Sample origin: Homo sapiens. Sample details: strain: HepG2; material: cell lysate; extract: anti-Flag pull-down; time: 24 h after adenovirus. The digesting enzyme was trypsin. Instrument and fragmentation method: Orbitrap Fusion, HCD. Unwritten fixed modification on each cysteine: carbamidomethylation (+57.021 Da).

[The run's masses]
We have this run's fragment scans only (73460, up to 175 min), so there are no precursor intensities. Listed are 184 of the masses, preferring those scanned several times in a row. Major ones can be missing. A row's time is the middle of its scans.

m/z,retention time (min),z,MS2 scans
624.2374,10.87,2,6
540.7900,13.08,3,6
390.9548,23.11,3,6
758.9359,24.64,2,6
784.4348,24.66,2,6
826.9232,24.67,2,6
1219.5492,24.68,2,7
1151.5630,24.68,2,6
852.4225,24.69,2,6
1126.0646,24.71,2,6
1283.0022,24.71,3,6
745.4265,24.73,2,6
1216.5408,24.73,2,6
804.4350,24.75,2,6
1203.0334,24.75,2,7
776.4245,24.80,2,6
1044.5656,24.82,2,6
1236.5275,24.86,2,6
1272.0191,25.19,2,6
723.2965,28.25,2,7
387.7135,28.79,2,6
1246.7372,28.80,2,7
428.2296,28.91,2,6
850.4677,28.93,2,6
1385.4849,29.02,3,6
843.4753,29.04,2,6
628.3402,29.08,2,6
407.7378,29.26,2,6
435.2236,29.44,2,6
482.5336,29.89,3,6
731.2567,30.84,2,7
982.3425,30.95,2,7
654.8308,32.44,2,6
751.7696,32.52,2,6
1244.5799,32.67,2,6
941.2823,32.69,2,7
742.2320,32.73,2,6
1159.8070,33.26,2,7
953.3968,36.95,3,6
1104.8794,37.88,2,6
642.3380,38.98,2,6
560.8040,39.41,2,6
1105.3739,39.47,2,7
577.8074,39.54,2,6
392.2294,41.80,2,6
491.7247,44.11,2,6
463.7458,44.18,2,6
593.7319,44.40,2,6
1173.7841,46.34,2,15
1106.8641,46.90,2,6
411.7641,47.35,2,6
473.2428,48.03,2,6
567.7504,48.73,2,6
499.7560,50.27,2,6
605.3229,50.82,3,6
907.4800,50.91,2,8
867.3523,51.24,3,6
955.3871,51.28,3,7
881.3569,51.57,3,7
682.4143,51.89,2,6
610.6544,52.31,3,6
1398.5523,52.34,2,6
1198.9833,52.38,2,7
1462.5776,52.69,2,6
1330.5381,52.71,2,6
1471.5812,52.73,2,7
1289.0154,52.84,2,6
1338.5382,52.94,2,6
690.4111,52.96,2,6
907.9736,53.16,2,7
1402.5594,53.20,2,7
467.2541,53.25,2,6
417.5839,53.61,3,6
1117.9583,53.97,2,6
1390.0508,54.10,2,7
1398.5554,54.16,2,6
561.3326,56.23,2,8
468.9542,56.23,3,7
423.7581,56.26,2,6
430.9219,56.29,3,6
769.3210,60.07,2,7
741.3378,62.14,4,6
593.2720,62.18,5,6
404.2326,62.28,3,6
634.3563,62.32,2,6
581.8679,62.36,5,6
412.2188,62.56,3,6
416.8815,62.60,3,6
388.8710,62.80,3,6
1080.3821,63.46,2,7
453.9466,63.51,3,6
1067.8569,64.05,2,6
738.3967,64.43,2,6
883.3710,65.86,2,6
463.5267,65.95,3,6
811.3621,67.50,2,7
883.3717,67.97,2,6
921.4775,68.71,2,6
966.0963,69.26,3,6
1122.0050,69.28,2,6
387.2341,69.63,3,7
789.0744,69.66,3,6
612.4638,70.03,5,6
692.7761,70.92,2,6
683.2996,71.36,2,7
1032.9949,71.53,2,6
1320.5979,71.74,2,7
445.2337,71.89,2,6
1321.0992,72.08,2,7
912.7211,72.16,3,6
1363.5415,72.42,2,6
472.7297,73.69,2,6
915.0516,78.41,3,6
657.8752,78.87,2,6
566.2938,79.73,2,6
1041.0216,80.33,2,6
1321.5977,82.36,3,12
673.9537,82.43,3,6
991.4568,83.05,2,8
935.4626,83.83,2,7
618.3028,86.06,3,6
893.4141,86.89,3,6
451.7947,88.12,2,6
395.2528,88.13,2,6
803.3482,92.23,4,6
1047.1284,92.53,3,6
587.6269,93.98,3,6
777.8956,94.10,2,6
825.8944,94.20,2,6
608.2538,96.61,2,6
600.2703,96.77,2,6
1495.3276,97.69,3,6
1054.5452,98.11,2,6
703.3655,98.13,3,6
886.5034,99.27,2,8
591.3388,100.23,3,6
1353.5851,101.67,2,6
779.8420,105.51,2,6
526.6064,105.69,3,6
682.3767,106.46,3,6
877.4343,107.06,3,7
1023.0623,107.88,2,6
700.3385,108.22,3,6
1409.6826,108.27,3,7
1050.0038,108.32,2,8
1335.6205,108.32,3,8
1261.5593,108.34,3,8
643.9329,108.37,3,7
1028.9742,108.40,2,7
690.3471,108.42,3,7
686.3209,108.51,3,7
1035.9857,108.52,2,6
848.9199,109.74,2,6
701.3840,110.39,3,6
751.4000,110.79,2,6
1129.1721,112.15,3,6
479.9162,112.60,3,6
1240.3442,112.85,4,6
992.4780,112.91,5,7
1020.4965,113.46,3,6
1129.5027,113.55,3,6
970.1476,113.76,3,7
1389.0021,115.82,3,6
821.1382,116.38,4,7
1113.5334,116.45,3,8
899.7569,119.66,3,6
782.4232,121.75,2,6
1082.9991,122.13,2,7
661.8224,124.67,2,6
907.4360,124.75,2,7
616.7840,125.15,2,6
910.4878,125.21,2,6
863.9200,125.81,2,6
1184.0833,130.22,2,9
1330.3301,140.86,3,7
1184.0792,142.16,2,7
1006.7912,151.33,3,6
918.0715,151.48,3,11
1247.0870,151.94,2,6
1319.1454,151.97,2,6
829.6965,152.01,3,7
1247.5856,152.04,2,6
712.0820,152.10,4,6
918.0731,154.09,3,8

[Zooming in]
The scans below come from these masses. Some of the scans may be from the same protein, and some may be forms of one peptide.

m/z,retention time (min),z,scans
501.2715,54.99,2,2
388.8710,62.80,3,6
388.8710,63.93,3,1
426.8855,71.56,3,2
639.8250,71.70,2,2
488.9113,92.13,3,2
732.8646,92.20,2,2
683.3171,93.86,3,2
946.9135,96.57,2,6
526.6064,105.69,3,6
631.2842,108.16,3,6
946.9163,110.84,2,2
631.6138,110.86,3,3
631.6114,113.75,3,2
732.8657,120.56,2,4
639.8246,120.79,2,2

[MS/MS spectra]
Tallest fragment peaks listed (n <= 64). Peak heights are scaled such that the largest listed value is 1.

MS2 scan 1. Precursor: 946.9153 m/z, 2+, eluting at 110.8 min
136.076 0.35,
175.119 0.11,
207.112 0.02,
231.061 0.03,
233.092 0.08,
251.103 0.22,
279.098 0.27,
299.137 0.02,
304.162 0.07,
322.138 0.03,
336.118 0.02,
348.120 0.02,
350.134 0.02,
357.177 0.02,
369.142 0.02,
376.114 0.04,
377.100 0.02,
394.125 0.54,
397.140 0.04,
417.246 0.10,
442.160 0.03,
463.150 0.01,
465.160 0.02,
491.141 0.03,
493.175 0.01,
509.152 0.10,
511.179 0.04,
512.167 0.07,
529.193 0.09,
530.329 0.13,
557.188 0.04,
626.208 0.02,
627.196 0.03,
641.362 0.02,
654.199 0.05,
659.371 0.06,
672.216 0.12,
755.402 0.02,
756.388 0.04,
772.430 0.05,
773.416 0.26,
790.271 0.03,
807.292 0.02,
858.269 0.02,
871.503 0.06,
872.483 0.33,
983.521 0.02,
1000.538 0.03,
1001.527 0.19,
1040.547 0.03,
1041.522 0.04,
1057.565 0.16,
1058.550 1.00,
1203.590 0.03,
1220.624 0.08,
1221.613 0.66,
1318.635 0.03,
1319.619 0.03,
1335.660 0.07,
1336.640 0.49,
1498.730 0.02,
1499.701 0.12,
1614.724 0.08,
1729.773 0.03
Peptide call: YDDYDYGEVNQ[Deamidated]LLER 0.90; else YDDYDYGEVN[Deamidated]QLLER 0.05
The doubt is over which residue is modified.
From: Sestrin-2 (SESN2, P58004) (or a close relative)
Marked peaks, assuming the first: 136.076: immonium Y; 175.119: y1; 231.061: internal DD; 251.103: a2; 279.098: b2; 304.162: y2; 336.118: internal DYG; 350.134: internal YGE; 357.177: internal NQ[Deamidated]L; 376.114: b3-H2O; 394.125: b3; 417.246: y3; 442.160: internal YDY; 465.160: internal DYGE; 509.152: internal DDYD; 529.193: a4; 530.329: y4; 557.188: b4; 641.362: y5-H2O; 654.199: b5-H2O; 659.371: y5; 672.216: b5; 755.402: y6-H2O; 756.388: y6-NH3; 773.416: y6; 872.483: y7; 983.521: y8-H2O; 1001.527: y8; 1040.547: y9-H2O; 1041.522: y9-NH3; 1058.550: y9; 1203.590: y10-H2O; 1221.613: y10; 1318.635: y11-H2O; 1319.619: y11-NH3; 1336.640: y11; 1499.701: y12; 1614.724: y13

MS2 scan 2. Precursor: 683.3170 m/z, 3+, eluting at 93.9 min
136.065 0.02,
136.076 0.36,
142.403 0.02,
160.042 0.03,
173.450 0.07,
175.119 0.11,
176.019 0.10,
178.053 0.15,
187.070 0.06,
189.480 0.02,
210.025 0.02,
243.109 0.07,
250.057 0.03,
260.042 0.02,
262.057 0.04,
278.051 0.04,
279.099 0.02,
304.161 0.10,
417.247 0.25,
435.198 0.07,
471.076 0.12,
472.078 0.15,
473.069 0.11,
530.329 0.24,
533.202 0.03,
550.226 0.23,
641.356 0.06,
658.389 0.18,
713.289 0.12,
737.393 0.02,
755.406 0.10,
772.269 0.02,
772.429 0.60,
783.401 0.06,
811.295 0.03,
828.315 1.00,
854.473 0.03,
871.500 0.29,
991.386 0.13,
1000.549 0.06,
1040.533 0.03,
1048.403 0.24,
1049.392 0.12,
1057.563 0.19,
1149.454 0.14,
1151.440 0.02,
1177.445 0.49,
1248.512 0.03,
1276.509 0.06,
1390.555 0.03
Relative to scan 1, the neutral mass is about 155.11 Da heavier. Shared peaks include scan 1's y1, y2, y3 and y4.
Peptide call: RYDDYDYGEVNQLLER 0.99
From: Sestrin-2 (SESN2, P58004) (or a close relative)
Marked peaks: 136.076: immonium Y; 175.119: y1; 187.070: internal GE; 243.109: internal NQ; 279.099: internal YD; 304.161: y2; 417.247: y3; 435.198: b3; 530.329: y4; 533.202: b4-NH3; 550.226: b4; 641.356: y5-NH3; 658.389: y5; 713.289: b5; 755.406: y6-NH3; 772.429: y6; 811.295: b6-NH3; 828.315: b6; 854.473: y7-NH3; 871.500: y7; 991.386: b7; 1000.549: y8; 1040.533: y9-NH3; 1048.403: b8; 1057.563: y9; 1149.454: a9; 1177.445: b9; 1248.512: a10; 1276.509: b10; 1390.555: b11

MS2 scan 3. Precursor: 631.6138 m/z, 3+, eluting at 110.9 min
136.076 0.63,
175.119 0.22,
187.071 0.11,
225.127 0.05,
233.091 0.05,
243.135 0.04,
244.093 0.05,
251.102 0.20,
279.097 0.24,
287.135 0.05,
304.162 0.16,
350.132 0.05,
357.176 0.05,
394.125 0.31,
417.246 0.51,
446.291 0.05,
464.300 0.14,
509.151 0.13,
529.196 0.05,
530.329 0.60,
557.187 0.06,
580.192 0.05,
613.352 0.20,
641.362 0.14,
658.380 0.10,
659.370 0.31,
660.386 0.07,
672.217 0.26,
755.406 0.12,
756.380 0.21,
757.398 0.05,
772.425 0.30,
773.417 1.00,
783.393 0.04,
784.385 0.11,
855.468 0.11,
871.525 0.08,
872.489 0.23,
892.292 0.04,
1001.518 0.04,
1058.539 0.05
The same neutral mass as scan 1, in a different charge state and at about the same time. Shared peaks include scan 1's y2, y3, y4, y5, y6, y7, y8 and y9.
Peptide call: YDDYDYGEVNQ[Deamidated]LLER 0.55; else YDDYDYGEVN[Deamidated]QLLER 0.45
The doubt is over which residue is modified.
From: Sestrin-2 (SESN2, P58004) (or a close relative)
Marked peaks, assuming the first: 136.076: immonium Y; 175.119: y1; 187.071: internal GE; 243.135: internal Q[Deamidated]L; 244.093: internal NQ[Deamidated]; 251.102: a2; 279.097: b2; 287.135: y2-NH3; 304.162: y2; 350.132: internal YGE; 357.176: internal NQ[Deamidated]L; 394.125: b3; 417.246: y3; 509.151: internal DDYD; 529.196: a4; 530.329: y4; 557.187: b4; 641.362: y5-H2O; 659.370: y5; 672.217: b5; 755.406: y6-H2O; 756.380: y6-NH3; 773.417: y6; 855.468: y7-NH3; 872.489: y7; 892.292: b7; 1001.518: y8; 1058.539: y9

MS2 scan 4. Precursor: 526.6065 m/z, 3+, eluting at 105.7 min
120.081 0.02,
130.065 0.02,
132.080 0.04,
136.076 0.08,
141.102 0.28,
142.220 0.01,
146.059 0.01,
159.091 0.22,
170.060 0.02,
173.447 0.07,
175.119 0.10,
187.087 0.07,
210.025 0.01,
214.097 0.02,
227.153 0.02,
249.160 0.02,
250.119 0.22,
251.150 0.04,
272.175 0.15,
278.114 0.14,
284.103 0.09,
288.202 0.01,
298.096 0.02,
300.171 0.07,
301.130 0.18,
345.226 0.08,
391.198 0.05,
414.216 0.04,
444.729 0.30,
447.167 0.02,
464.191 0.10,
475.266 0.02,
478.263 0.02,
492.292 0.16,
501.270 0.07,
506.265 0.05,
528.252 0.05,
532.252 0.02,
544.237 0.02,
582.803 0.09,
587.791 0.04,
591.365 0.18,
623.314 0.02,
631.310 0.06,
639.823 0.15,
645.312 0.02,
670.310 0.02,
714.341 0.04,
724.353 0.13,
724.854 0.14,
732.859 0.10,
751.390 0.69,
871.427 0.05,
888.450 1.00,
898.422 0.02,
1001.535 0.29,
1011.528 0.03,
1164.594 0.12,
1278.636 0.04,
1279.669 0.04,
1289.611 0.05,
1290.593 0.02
Peptide call: IWNYIHCVFGIR 0.99
From: Sestrin-2 (SESN2, P58004)
Marked peaks: 120.081: immonium F; 136.076: immonium Y; 159.091: immonium W; 175.119: y1; 250.119: internal NY-CO; 251.150: internal IH; 272.175: a2; 278.114: internal NY; 288.202: y2; 298.096: internal HC; 300.171: b2; 301.130: internal WN; 345.226: y3; 391.198: internal NYI; 414.216: b3; 444.729: y7²⁺; 464.191: internal WNY; 475.266: y4-NH3; 492.292: y4; 501.270: y8²⁺; 528.252: internal NYIH; 582.803: y9²⁺; 591.365: y5; 631.310: y10-NH3²⁺; 639.823: y10²⁺; 724.353: y11-NH3²⁺; 724.854: y11-NH3²⁺ isotope; 732.859: y11²⁺; 751.390: y6; 871.427: y7-NH3; 888.450: y7; 1001.535: y8; 1164.594: y9; 1278.636: y10; 1290.593: b10

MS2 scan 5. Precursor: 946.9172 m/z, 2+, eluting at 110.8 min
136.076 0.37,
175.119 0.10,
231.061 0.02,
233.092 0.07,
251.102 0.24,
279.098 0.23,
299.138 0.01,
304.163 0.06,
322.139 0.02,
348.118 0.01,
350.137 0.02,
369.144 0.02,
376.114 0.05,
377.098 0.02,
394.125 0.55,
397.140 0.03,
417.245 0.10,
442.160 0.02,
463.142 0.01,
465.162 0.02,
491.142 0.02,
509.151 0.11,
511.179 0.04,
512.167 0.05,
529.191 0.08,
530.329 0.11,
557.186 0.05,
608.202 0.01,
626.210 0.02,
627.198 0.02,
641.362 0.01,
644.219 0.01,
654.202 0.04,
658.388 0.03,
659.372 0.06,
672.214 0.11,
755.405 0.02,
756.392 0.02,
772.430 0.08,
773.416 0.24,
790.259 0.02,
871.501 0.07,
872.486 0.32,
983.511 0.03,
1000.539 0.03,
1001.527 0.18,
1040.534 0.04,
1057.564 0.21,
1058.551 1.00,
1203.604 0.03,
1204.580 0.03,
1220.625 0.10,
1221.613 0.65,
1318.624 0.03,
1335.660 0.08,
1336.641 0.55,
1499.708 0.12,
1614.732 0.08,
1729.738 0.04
The same precursor as scan 1 and at about the same time. A modification may sit on another residue here, which would move the fragments between the two sites. The peaks in common include scan 1's y6, y7, y8, y9, y10, y11, y12 and y13.
Peptide call: YDDYDYGEVN[Deamidated]QLLER 0.70; else YDDYDYGEVNQ[Deamidated]LLER 0.25
The doubt is over which residue is modified.
From: Sestrin-2 (SESN2, P58004) (or a close relative)
Marked peaks, assuming the first: 136.076: immonium Y; 175.119: y1; 231.061: internal DD; 251.102: a2; 279.098: b2; 304.163: y2; 350.137: internal YGE; 376.114: b3-H2O; 394.125: b3; 417.245: y3; 442.160: internal YDY; 465.162: internal DYGE; 509.151: internal DDYD; 529.191: a4; 530.329: y4; 557.186: b4; 641.362: y5-NH3; 644.219: a5; 654.202: b5-H2O; 658.388: y5; 672.214: b5; 755.405: y6-H2O; 756.392: y6-NH3; 773.416: y6; 872.486: y7; 983.511: y8-H2O; 1001.527: y8; 1040.534: y9-H2O; 1058.551: y9; 1203.604: y10-H2O; 1204.580: y10-NH3; 1221.613: y10; 1318.624: y11-H2O; 1336.641: y11; 1499.708: y12; 1614.732: y13; 1729.738: y14

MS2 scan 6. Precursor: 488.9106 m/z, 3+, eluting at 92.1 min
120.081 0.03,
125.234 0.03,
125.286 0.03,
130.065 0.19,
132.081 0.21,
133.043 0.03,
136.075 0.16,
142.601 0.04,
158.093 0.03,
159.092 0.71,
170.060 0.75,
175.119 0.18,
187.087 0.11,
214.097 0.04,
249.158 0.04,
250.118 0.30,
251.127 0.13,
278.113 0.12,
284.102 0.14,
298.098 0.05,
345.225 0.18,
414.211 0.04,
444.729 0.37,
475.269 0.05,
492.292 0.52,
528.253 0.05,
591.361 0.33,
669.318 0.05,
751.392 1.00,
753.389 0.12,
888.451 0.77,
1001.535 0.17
Compared with scan 4, this peptide measures about 113.09 Da lighter. Recurring here: scan 4's y1, y3, y4, y5, y6, y7, y7²⁺ and y8.
Peptide call: WNYIHCVFGIR 0.99
From: Sestrin-2 (SESN2, P58004)
Marked peaks: 120.081: immonium F; 133.043: immonium C(cam); 136.075: immonium Y; 158.093: y1-NH3; 159.092: immonium W; 175.119: y1; 250.118: internal NY-CO; 278.113: internal NY; 284.102: b2-NH3; 298.098: internal HC; 345.225: y3; 414.211: internal YIH; 444.729: y7²⁺; 475.269: y4-NH3; 492.292: y4; 528.253: internal NYIH; 591.361: y5; 751.392: y6; 888.451: y7; 1001.535: y8

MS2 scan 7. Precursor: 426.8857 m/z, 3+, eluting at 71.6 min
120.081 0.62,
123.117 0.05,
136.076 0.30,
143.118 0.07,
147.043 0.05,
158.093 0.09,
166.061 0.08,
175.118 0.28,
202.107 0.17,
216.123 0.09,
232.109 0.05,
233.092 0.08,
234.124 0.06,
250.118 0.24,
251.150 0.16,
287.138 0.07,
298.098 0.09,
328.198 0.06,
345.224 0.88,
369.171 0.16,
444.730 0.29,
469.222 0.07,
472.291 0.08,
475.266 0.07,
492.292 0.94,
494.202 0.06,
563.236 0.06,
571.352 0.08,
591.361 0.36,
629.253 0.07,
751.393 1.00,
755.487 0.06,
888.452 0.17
Against scan 6, the neutral mass is about 186.07 Da lighter. The peaks in common include that scan's y1, y3, y4, y5, y6, y7 and y7²⁺.
Peptide call: NYIHCVFGIR 0.99
From: Sestrin-2 (SESN2, P58004)
Marked peaks: 120.081: immonium F; 136.076: immonium Y; 158.093: y1-NH3; 175.118: y1; 250.118: a2; 251.150: internal IH; 298.098: internal HC; 328.198: y3-NH3; 345.224: y3; 444.730: y7²⁺; 475.266: y4-NH3; 492.292: y4; 591.361: y5; 751.393: y6; 888.452: y7

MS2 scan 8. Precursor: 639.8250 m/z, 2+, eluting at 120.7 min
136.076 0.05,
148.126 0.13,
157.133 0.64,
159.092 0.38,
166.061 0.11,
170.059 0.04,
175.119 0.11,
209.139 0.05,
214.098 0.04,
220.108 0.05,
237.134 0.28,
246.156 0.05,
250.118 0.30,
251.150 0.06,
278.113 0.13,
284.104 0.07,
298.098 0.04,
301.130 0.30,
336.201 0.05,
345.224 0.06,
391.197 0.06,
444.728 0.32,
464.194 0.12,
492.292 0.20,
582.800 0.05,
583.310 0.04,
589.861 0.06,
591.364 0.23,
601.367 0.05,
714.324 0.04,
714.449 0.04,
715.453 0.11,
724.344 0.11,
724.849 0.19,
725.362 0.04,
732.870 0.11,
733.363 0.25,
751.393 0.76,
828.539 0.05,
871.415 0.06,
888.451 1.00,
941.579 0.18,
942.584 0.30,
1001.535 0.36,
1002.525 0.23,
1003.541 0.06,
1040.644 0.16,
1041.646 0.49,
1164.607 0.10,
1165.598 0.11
The same neutral mass as scan 7, in a different charge state, but 49 min later. The peaks in common include that scan's y1, y3, y4, y5, y6, y7 and y7²⁺.
Peptide call: NYIHCVFGIR 0.99
From: Sestrin-2 (SESN2, P58004)
Marked peaks: 136.076: immonium Y; 175.119: y1; 250.118: a2; 251.150: internal IH; 278.113: b2; 298.098: internal HC; 345.224: y3; 391.197: b3; 444.728: y7²⁺; 464.194: internal CVFG; 492.292: y4; 582.800: y9²⁺; 591.364: y5; 751.393: y6; 871.415: y7-NH3; 888.451: y7; 1001.535: y8; 1164.607: y9

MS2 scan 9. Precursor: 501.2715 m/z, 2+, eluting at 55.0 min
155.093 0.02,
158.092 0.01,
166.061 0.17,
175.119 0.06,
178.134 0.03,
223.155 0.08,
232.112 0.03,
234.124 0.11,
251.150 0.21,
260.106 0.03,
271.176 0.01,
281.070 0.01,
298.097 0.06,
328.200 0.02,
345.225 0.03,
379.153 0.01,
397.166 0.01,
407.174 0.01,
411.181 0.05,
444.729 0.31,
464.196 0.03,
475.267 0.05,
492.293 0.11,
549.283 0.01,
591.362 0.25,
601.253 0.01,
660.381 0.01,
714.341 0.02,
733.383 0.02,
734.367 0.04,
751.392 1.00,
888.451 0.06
Compared with scan 7, this peptide measures about 277.11 Da lighter. Recurring here: that scan's y1, y3, y4, y5, y6, y7 and y7²⁺.
Peptide call: IHCVFGIR 0.99
From: Sestrin-2 (SESN2, P58004)
Marked peaks: 158.092: y1-NH3; 175.119: y1; 223.155: a2; 232.112: internal CV-CO; 251.150: b2; 260.106: internal CV; 271.176: y2-NH3; 298.097: internal HC; 328.200: y3-NH3; 345.225: y3; 397.166: internal HCV; 407.174: internal CVF; 411.181: b3; 444.729: y7²⁺; 464.196: internal CVFG; 475.267: y4-NH3; 492.293: y4; 591.362: y5; 714.341: b6; 734.367: y6-NH3; 751.392: y6; 888.451: y7

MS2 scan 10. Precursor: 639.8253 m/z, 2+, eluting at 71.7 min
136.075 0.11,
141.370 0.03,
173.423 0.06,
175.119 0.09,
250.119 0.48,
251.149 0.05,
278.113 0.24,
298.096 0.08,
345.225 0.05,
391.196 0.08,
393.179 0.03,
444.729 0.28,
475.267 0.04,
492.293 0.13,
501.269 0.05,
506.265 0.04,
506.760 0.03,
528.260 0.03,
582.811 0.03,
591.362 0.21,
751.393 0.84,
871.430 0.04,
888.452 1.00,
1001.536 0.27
Same precursor as scan 8, but 49 min earlier. Shared peaks include that scan's y1, y3, y4, y5, y6, y7, y7²⁺ and y8.
Peptide call: NYIHCVFGIR 0.99
From: Sestrin-2 (SESN2, P58004)
Marked peaks: 136.075: immonium Y; 175.119: y1; 250.119: a2; 251.149: internal IH; 278.113: b2; 298.096: internal HC; 345.225: y3; 391.196: b3; 444.729: y7²⁺; 475.267: y4-NH3; 492.293: y4; 501.269: y8²⁺; 528.260: b4; 591.362: y5; 751.393: y6; 871.430: y7-NH3; 888.452: y7; 1001.536: y8

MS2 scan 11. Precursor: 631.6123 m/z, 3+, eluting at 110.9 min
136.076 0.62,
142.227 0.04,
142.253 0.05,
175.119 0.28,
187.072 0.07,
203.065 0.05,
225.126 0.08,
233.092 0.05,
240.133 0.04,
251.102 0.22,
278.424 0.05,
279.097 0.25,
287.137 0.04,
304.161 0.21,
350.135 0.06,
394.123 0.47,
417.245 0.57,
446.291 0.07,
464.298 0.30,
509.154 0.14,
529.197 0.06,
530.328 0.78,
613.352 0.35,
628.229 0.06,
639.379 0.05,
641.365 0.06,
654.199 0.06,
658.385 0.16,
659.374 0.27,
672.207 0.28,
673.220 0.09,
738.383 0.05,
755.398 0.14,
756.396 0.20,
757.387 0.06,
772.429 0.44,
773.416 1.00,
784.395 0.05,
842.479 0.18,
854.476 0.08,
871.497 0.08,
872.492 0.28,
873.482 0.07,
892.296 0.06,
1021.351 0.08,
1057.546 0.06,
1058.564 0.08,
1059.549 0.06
The same neutral mass as scan 1, in a different charge state and at about the same time. A modification may sit on another residue here, which would move the fragments between the two sites. Shared peaks include scan 1's b5, y1, y2, y3, y4, y6, y7 and y9.
Peptide call: YDDYDYGEVN[Deamidated]QLLER 0.70; else YDDYDYGEVNQ[Deamidated]LLER 0.20; else YDDYDYGEVNQLLER with an M+1 precursor 0.05
From: Sestrin-2 (SESN2, P58004) (or a close relative)
Marked peaks, assuming the first: 136.076: immonium Y; 175.119: y1; 187.072: internal GE; 251.102: a2; 279.097: b2; 287.137: y2-NH3; 304.161: y2; 350.135: internal YGE; 394.123: b3; 417.245: y3; 509.154: internal DDYD; 530.328: y4; 641.365: y5-NH3; 654.199: b5-H2O; 658.385: y5; 672.207: b5; 755.398: y6-H2O; 756.396: y6-NH3; 773.416: y6; 854.476: y7-H2O; 872.492: y7; 892.296: b7; 1021.351: b8; 1058.564: y9

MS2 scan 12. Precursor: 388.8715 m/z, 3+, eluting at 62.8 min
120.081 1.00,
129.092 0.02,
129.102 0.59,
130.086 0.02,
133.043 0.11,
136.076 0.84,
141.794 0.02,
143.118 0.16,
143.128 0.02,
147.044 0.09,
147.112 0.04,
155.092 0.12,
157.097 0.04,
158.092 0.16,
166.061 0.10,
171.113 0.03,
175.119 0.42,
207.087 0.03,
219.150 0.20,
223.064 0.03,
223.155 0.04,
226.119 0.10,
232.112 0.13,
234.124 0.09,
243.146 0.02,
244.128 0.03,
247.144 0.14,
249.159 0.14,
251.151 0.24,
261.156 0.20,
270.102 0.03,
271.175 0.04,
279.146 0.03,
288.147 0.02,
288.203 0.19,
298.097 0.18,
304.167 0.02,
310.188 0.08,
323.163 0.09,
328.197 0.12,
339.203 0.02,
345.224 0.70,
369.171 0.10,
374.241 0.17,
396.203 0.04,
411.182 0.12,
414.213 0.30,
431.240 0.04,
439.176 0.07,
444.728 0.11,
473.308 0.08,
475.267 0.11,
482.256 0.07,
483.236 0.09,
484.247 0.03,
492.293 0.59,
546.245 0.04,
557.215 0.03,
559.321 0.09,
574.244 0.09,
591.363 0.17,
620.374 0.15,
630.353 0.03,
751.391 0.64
Relative to scan 7, the neutral mass is about 114.04 Da lighter. The peaks in common include scan 7's y1, y3, y4, y5, y6 and y7²⁺.
Peptide call: YIHCVFGIR 0.99
From: Sestrin-2 (SESN2, P58004)
Marked peaks: 120.081: immonium F; 133.043: immonium C(cam); 136.076: immonium Y; 143.118: internal GI-CO; 158.092: y1-NH3; 171.113: internal GI; 175.119: y1; 219.150: internal VF-CO; 223.155: internal IH-CO; 247.144: internal VF; 249.159: a2; 251.151: internal IH; 270.102: internal HC-CO; 271.175: y2-NH3; 288.203: y2; 298.097: internal HC; 304.167: internal VFG; 328.197: y3-NH3; 345.224: y3; 396.203: b3-H2O; 411.182: internal IHC; 414.213: b3; 444.728: y7²⁺; 475.267: y4-NH3; 492.293: y4; 546.245: a4; 574.244: b4; 591.363: y5; 751.391: y6

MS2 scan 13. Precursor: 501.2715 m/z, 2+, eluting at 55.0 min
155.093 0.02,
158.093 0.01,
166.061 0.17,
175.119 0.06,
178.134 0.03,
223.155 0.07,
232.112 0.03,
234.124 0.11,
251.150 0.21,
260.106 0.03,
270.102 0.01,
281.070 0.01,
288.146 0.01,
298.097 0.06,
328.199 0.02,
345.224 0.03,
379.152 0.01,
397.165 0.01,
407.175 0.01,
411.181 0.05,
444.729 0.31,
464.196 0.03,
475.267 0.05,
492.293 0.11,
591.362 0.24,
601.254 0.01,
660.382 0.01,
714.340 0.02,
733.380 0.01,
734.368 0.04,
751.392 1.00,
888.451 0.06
Same precursor as scan 9 and at about the same time. Shared peaks include that scan's b6, y1, y3, y4, y5, y6, y7 and y7²⁺.
Peptide call: IHCVFGIR 0.99
From: Sestrin-2 (SESN2, P58004)
Marked peaks: 158.093: y1-NH3; 175.119: y1; 223.155: a2; 232.112: internal CV-CO; 251.150: b2; 260.106: internal CV; 270.102: internal HC-CO; 298.097: internal HC; 328.199: y3-NH3; 345.224: y3; 397.165: internal HCV; 407.175: internal CVF; 411.181: b3; 444.729: y7²⁺; 464.196: internal CVFG; 475.267: y4-NH3; 492.293: y4; 591.362: y5; 714.340: b6; 734.368: y6-NH3; 751.392: y6; 888.451: y7

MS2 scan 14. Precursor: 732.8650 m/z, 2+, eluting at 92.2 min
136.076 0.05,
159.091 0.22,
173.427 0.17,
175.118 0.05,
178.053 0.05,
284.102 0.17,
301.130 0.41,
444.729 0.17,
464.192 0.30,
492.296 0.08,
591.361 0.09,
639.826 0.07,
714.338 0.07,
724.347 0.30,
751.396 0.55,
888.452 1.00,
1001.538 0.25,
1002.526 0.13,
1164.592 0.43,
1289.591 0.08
Same neutral mass as scan 6, at another charge and at about the same time. The peaks in common include that scan's y1, y4, y5, y6, y7, y7²⁺ and y8.
Peptide call: WNYIHCVFGIR 0.99
From: Sestrin-2 (SESN2, P58004)
Marked peaks: 136.076: immonium Y; 159.091: immonium W; 175.118: y1; 284.102: b2-NH3; 301.130: b2; 444.729: y7²⁺; 464.192: b3; 492.296: y4; 591.361: y5; 639.826: y10²⁺; 714.338: b5; 724.347: prec-NH3²⁺; 751.396: y6; 888.452: y7; 1001.538: y8; 1164.592: y9

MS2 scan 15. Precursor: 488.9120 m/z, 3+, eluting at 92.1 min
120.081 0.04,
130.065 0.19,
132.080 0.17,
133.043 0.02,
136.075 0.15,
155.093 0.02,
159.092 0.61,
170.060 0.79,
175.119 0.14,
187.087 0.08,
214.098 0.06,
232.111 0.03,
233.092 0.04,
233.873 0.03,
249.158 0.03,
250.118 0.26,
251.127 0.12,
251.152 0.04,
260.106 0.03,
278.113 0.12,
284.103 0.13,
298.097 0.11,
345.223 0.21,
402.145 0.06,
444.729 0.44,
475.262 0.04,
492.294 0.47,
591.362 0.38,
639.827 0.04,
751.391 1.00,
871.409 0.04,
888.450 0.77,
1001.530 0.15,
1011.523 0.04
Same neutral mass as scan 14, in a different charge state and at about the same time. Shared peaks include that scan's y1, y4, y5, y6, y7, y7²⁺, y8 and y10²⁺.
Peptide call: WNYIHCVFGIR 0.99
From: Sestrin-2 (SESN2, P58004)
Marked peaks: 120.081: immonium F; 133.043: immonium C(cam); 136.075: immonium Y; 159.092: immonium W; 175.119: y1; 232.111: internal CV-CO; 250.118: internal NY-CO; 251.152: internal IH; 260.106: internal CV; 278.113: internal NY; 284.103: b2-NH3; 298.097: internal HC; 345.223: y3; 444.729: y7²⁺; 475.262: y4-NH3; 492.294: y4; 591.362: y5; 639.827: y10²⁺; 751.391: y6; 888.450: y7; 1001.530: y8

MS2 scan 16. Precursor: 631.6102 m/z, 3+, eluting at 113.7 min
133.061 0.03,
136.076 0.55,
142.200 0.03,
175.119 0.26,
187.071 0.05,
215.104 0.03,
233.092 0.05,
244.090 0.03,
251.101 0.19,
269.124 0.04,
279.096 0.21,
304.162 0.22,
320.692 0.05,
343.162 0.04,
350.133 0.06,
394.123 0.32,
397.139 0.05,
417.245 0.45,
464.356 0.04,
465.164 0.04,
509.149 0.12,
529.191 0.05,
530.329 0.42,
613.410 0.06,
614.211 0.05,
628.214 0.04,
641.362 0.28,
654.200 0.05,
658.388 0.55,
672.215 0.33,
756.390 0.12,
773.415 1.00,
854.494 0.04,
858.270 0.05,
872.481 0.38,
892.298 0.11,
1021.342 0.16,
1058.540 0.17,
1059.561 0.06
Same neutral mass as scan 1, at another charge, but 3 min later. A modification may sit on another residue here, which would move the fragments between the two sites. The peaks in common include that scan's b5, y1, y2, y3, y4, y6, y7 and y9.
Peptide call: YDDYDYGEVN[Deamidated]QLLER 0.98
From: Sestrin-2 (SESN2, P58004) (or a close relative)
Marked peaks: 136.076: immonium Y; 175.119: y1; 187.071: internal GE; 215.104: internal VN[Deamidated]; 244.090: internal N[Deamidated]Q; 251.101: a2; 279.096: b2; 304.162: y2; 320.692: y5-H2O²⁺; 343.162: internal VN[Deamidated]Q; 350.133: internal YGE; 394.123: b3; 417.245: y3; 465.164: internal DYGE; 509.149: internal DDYD; 530.329: y4; 641.362: y5-NH3; 654.200: b5-H2O; 658.388: y5; 672.215: b5; 756.390: y6-NH3; 773.415: y6; 872.481: y7; 892.298: b7; 1021.342: b8; 1058.540: y9

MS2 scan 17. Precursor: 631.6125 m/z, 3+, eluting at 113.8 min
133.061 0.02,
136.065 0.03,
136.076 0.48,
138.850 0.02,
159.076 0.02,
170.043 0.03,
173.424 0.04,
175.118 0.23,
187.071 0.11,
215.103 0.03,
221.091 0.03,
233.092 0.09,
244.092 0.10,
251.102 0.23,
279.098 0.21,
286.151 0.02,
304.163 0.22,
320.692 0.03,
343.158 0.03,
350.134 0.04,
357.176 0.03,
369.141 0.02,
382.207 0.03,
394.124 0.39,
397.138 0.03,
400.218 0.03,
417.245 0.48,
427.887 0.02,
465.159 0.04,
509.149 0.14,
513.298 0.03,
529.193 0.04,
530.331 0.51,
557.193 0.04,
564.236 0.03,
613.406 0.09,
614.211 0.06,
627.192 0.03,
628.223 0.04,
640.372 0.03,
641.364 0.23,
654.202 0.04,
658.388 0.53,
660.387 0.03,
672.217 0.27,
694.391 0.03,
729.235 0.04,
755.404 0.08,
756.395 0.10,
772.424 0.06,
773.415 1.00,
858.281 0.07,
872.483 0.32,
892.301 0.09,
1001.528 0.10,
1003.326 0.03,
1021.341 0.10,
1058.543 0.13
Same neutral mass as scan 1, in a different charge state, but 3 min later. A modification may sit on another residue here, which would move the fragments between the two sites. Recurring here: scan 1's y1, y2, y3, y4, y6, y7, y8 and y9.
Peptide call: YDDYDYGEVN[Deamidated]QLLER 0.99
From: Sestrin-2 (SESN2, P58004) (or a close relative)
Marked peaks: 136.076: immonium Y; 159.076: internal GE-CO; 175.118: y1; 187.071: internal GE; 215.103: internal VN[Deamidated]; 221.091: internal YG; 244.092: internal N[Deamidated]Q; 251.102: a2; 279.098: b2; 286.151: y2-H2O; 304.163: y2; 320.692: y5-H2O²⁺; 343.158: internal VN[Deamidated]Q; 350.134: internal YGE; 357.176: internal N[Deamidated]QL; 394.124: b3; 400.218: y3-NH3; 417.245: y3; 465.159: internal DYGE; 509.149: internal DDYD; 513.298: y4-NH3; 529.193: a4; 530.331: y4; 557.193: b4; 640.372: y5-H2O; 641.364: y5-NH3; 654.202: b5-H2O; 658.388: y5; 672.217: b5; 755.404: y6-H2O; 756.395: y6-NH3; 773.415: y6; 872.483: y7; 892.301: b7; 1001.528: y8; 1003.326: b8-H2O; 1021.341: b8; 1058.543: y9

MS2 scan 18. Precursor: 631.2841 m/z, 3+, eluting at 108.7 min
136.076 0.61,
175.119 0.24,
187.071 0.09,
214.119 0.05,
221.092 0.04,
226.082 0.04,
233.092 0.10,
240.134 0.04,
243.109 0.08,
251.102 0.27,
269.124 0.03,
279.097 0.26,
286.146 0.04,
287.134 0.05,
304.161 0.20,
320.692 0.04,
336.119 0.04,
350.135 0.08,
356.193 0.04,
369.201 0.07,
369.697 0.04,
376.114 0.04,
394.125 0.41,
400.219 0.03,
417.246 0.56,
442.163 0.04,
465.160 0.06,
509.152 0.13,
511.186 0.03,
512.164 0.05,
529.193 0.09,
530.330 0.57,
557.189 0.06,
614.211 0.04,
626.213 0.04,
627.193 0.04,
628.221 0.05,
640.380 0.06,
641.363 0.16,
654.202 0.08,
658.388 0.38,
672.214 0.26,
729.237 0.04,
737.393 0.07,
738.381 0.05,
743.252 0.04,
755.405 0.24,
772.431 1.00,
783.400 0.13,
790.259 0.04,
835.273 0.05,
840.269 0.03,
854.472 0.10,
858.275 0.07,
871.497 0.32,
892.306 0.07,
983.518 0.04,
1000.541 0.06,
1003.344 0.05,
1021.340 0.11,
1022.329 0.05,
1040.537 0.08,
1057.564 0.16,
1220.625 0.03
Relative to scan 16, the neutral mass is about 0.98 Da lighter. The peaks in common include scan 16's b5, b7, b8, y1, y2, y3, y4 and y5. Shifted by that mass: that scan's y6 to 772.431, y7 to 871.497, y9 to 1057.564.
Peptide call: YDDYDYGEVNQLLER 0.99
From: Sestrin-2 (SESN2, P58004) (or a close relative)
Marked peaks: 136.076: immonium Y; 175.119: y1; 187.071: internal GE; 214.119: internal VN; 221.092: internal YG; 243.109: internal NQ; 251.102: a2; 279.097: b2; 287.134: y2-NH3; 304.161: y2; 320.692: y5-H2O²⁺; 336.119: internal DYG; 350.135: internal YGE; 356.193: internal NQL; 376.114: b3-H2O; 394.125: b3; 400.219: y3-NH3; 417.246: y3; 442.163: internal YDY; 465.160: internal DYGE; 509.152: internal DDYD; 529.193: a4; 530.330: y4; 557.189: b4; 640.380: y5-H2O; 641.363: y5-NH3; 654.202: b5-H2O; 658.388: y5; 672.214: b5; 755.405: y6-NH3; 772.431: y6; 835.273: b6; 854.472: y7-NH3; 871.497: y7; 892.306: b7; 983.518: y8-NH3; 1000.541: y8; 1021.340: b8; 1040.537: y9-NH3; 1057.564: y9; 1220.625: y10

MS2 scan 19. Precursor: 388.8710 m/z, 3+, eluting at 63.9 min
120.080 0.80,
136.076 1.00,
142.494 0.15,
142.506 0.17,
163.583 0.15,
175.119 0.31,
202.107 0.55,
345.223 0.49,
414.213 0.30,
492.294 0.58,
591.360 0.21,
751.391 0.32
Same precursor as scan 12. Recurring here: that scan's b3, y1, y3, y4, y5 and y6.
Peptide call: YIHCVFGIR 0.99
From: Sestrin-2 (SESN2, P58004)
Marked peaks: 120.080: immonium F; 136.076: immonium Y; 175.119: y1; 345.223: y3; 414.213: b3; 492.294: y4; 591.360: y5; 751.391: y6

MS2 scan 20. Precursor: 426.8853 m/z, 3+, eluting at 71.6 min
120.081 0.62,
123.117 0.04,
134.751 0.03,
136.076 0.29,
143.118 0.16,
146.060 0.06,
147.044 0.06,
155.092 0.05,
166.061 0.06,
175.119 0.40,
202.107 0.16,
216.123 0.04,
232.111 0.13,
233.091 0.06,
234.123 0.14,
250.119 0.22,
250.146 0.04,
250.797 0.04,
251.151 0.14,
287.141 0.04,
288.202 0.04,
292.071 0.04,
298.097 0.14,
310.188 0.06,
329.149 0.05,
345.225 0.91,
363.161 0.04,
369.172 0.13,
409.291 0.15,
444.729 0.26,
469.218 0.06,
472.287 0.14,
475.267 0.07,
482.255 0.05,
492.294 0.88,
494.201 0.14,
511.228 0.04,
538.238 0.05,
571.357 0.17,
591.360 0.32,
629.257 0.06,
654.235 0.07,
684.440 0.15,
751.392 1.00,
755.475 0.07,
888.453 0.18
Same precursor as scan 7 and at about the same time. The peaks in common include that scan's y1, y3, y4, y5, y6, y7 and y7²⁺.
Peptide call: NYIHCVFGIR 0.99
From: Sestrin-2 (SESN2, P58004)
Marked peaks: 120.081: immonium F; 136.076: immonium Y; 175.119: y1; 250.119: a2; 251.151: internal IH; 288.202: y2; 298.097: internal HC; 345.225: y3; 444.729: y7²⁺; 475.267: y4-NH3; 492.294: y4; 511.228: b4-NH3; 591.360: y5; 751.392: y6; 888.453: y7

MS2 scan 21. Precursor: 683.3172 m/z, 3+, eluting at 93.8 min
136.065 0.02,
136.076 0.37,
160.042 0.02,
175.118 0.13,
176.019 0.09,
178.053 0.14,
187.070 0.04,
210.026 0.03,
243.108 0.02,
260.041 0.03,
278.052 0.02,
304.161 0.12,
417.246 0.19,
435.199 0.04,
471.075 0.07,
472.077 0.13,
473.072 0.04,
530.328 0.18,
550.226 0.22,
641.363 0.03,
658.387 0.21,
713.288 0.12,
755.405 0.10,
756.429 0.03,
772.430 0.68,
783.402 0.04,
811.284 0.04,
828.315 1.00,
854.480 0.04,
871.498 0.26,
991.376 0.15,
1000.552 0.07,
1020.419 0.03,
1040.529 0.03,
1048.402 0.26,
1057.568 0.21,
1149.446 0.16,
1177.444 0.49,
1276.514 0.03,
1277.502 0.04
Same precursor as scan 2 and at about the same time. Shared peaks include scan 2's y1, y2, y3, y4, y5, y6, y7 and y9.
Peptide call: RYDDYDYGEVNQLLER 0.99
From: Sestrin-2 (SESN2, P58004) (or a close relative)
Marked peaks: 136.076: immonium Y; 175.118: y1; 187.070: internal GE; 243.108: internal NQ; 304.161: y2; 417.246: y3; 435.199: b3; 530.328: y4; 550.226: b4; 641.363: y5-NH3; 658.387: y5; 713.288: b5; 755.405: y6-NH3; 772.430: y6; 811.284: b6-NH3; 828.315: b6; 854.480: y7-NH3; 871.498: y7; 991.376: b7; 1040.529: y9-NH3; 1048.402: b8; 1057.568: y9; 1149.446: a9; 1177.444: b9; 1276.514: b10

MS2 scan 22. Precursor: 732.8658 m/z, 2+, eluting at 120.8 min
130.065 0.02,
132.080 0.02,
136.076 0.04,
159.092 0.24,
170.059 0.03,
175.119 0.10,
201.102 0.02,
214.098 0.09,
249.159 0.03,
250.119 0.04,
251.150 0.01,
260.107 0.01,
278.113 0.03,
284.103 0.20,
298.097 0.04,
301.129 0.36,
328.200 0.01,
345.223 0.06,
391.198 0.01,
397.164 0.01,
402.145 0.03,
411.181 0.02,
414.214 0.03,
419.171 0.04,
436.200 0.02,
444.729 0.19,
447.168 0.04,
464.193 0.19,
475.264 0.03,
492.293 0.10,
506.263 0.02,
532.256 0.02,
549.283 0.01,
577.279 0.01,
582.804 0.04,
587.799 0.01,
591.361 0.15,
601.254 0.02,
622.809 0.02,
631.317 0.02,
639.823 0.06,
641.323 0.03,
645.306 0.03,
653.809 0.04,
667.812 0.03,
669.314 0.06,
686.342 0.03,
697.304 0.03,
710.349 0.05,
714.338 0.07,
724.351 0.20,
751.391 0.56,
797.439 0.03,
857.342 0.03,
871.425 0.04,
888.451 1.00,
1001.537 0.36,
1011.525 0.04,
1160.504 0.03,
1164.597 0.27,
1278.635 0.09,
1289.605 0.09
The same precursor as scan 14, but 29 min later. Recurring here: scan 14's y4, y5, y6, y7, y7²⁺, y8, y9 and y10²⁺.
Peptide call: WNYIHCVFGIR 0.99
From: Sestrin-2 (SESN2, P58004)
Marked peaks: 136.076: immonium Y; 159.092: immonium W; 175.119: y1; 250.119: internal NY-CO; 251.150: internal IH; 260.107: internal CV; 278.113: internal NY; 284.103: b2-NH3; 298.097: internal HC; 301.129: b2; 328.200: y3-NH3; 345.223: y3; 391.198: internal NYI; 397.164: internal HCV; 411.181: internal IHC; 414.214: internal YIH; 436.200: a3; 444.729: y7²⁺; 447.168: b3-NH3; 464.193: b3; 475.264: y4-NH3; 492.293: y4; 549.283: a4; 577.279: b4; 582.804: y9²⁺; 591.361: y5; 631.317: y10-NH3²⁺; 639.823: y10²⁺; 686.342: a5; 697.304: b5-NH3; 714.338: b5; 724.351: prec-NH3²⁺; 751.391: y6; 857.342: b6-NH3; 871.425: y7-NH3; 888.451: y7; 1001.537: y8; 1160.504: b9-NH3; 1164.597: y9; 1278.635: y10

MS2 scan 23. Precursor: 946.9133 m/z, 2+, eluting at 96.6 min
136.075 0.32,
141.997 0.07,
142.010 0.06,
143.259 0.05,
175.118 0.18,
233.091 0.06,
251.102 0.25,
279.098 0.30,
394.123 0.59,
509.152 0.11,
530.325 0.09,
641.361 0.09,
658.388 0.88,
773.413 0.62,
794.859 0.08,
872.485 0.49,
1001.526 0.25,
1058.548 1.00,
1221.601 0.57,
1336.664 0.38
Same neutral mass as scan 16, at another charge, but 17 min earlier. The peaks in common include that scan's b2, b3, y1, y4, y5, y6, y7 and y9.
Peptide call: YDDYDYGEVN[Deamidated]QLLER 0.98
From: Sestrin-2 (SESN2, P58004) (or a close relative)
Marked peaks: 136.075: immonium Y; 175.118: y1; 251.102: a2; 279.098: b2; 394.123: b3; 509.152: internal DDYD; 530.325: y4; 641.361: y5-NH3; 658.388: y5; 773.413: y6; 872.485: y7; 1001.526: y8; 1058.548: y9; 1221.601: y10

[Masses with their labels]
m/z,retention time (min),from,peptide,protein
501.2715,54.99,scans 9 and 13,IHCVFGIR,SESN2
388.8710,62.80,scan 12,YIHCVFGIR,SESN2
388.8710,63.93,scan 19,YIHCVFGIR,SESN2
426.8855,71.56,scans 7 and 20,NYIHCVFGIR,SESN2
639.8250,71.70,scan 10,NYIHCVFGIR,SESN2
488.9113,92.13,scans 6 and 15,WNYIHCVFGIR,SESN2
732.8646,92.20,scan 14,WNYIHCVFGIR,SESN2
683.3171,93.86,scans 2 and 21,RYDDYDYGEVNQLLER,SESN2 (or a close relative)
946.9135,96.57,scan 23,YDDYDYGEVN[Deamidated]QLLER,SESN2 (or a close relative)
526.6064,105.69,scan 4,IWNYIHCVFGIR,SESN2
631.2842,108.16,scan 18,YDDYDYGEVNQLLER,SESN2 (or a close relative)
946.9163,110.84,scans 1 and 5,YDDYDYGEVNQ[Deamidated]LLER (site uncertain),SESN2 (or a close relative)
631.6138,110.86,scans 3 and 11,YDDYDYGEVN[Deamidated]QLLER (modification uncertain),SESN2 (or a close relative)
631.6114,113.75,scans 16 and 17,YDDYDYGEVN[Deamidated]QLLER,SESN2 (or a close relative)
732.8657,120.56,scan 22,WNYIHCVFGIR,SESN2
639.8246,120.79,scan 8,NYIHCVFGIR,SESN2

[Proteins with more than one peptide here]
- Scans 1, 2, 3, 4, 5, 6, 7, 8, 9, 10, 11, 12, 13, 14, 15, 16, 17, 18, 19, 20, 21, 22 and 23: 7 peptides of Sestrin-2 (SESN2, P58004). These scans cover residues 393-419 of its 480 residues. 2 of the peptides could also come from a close relative.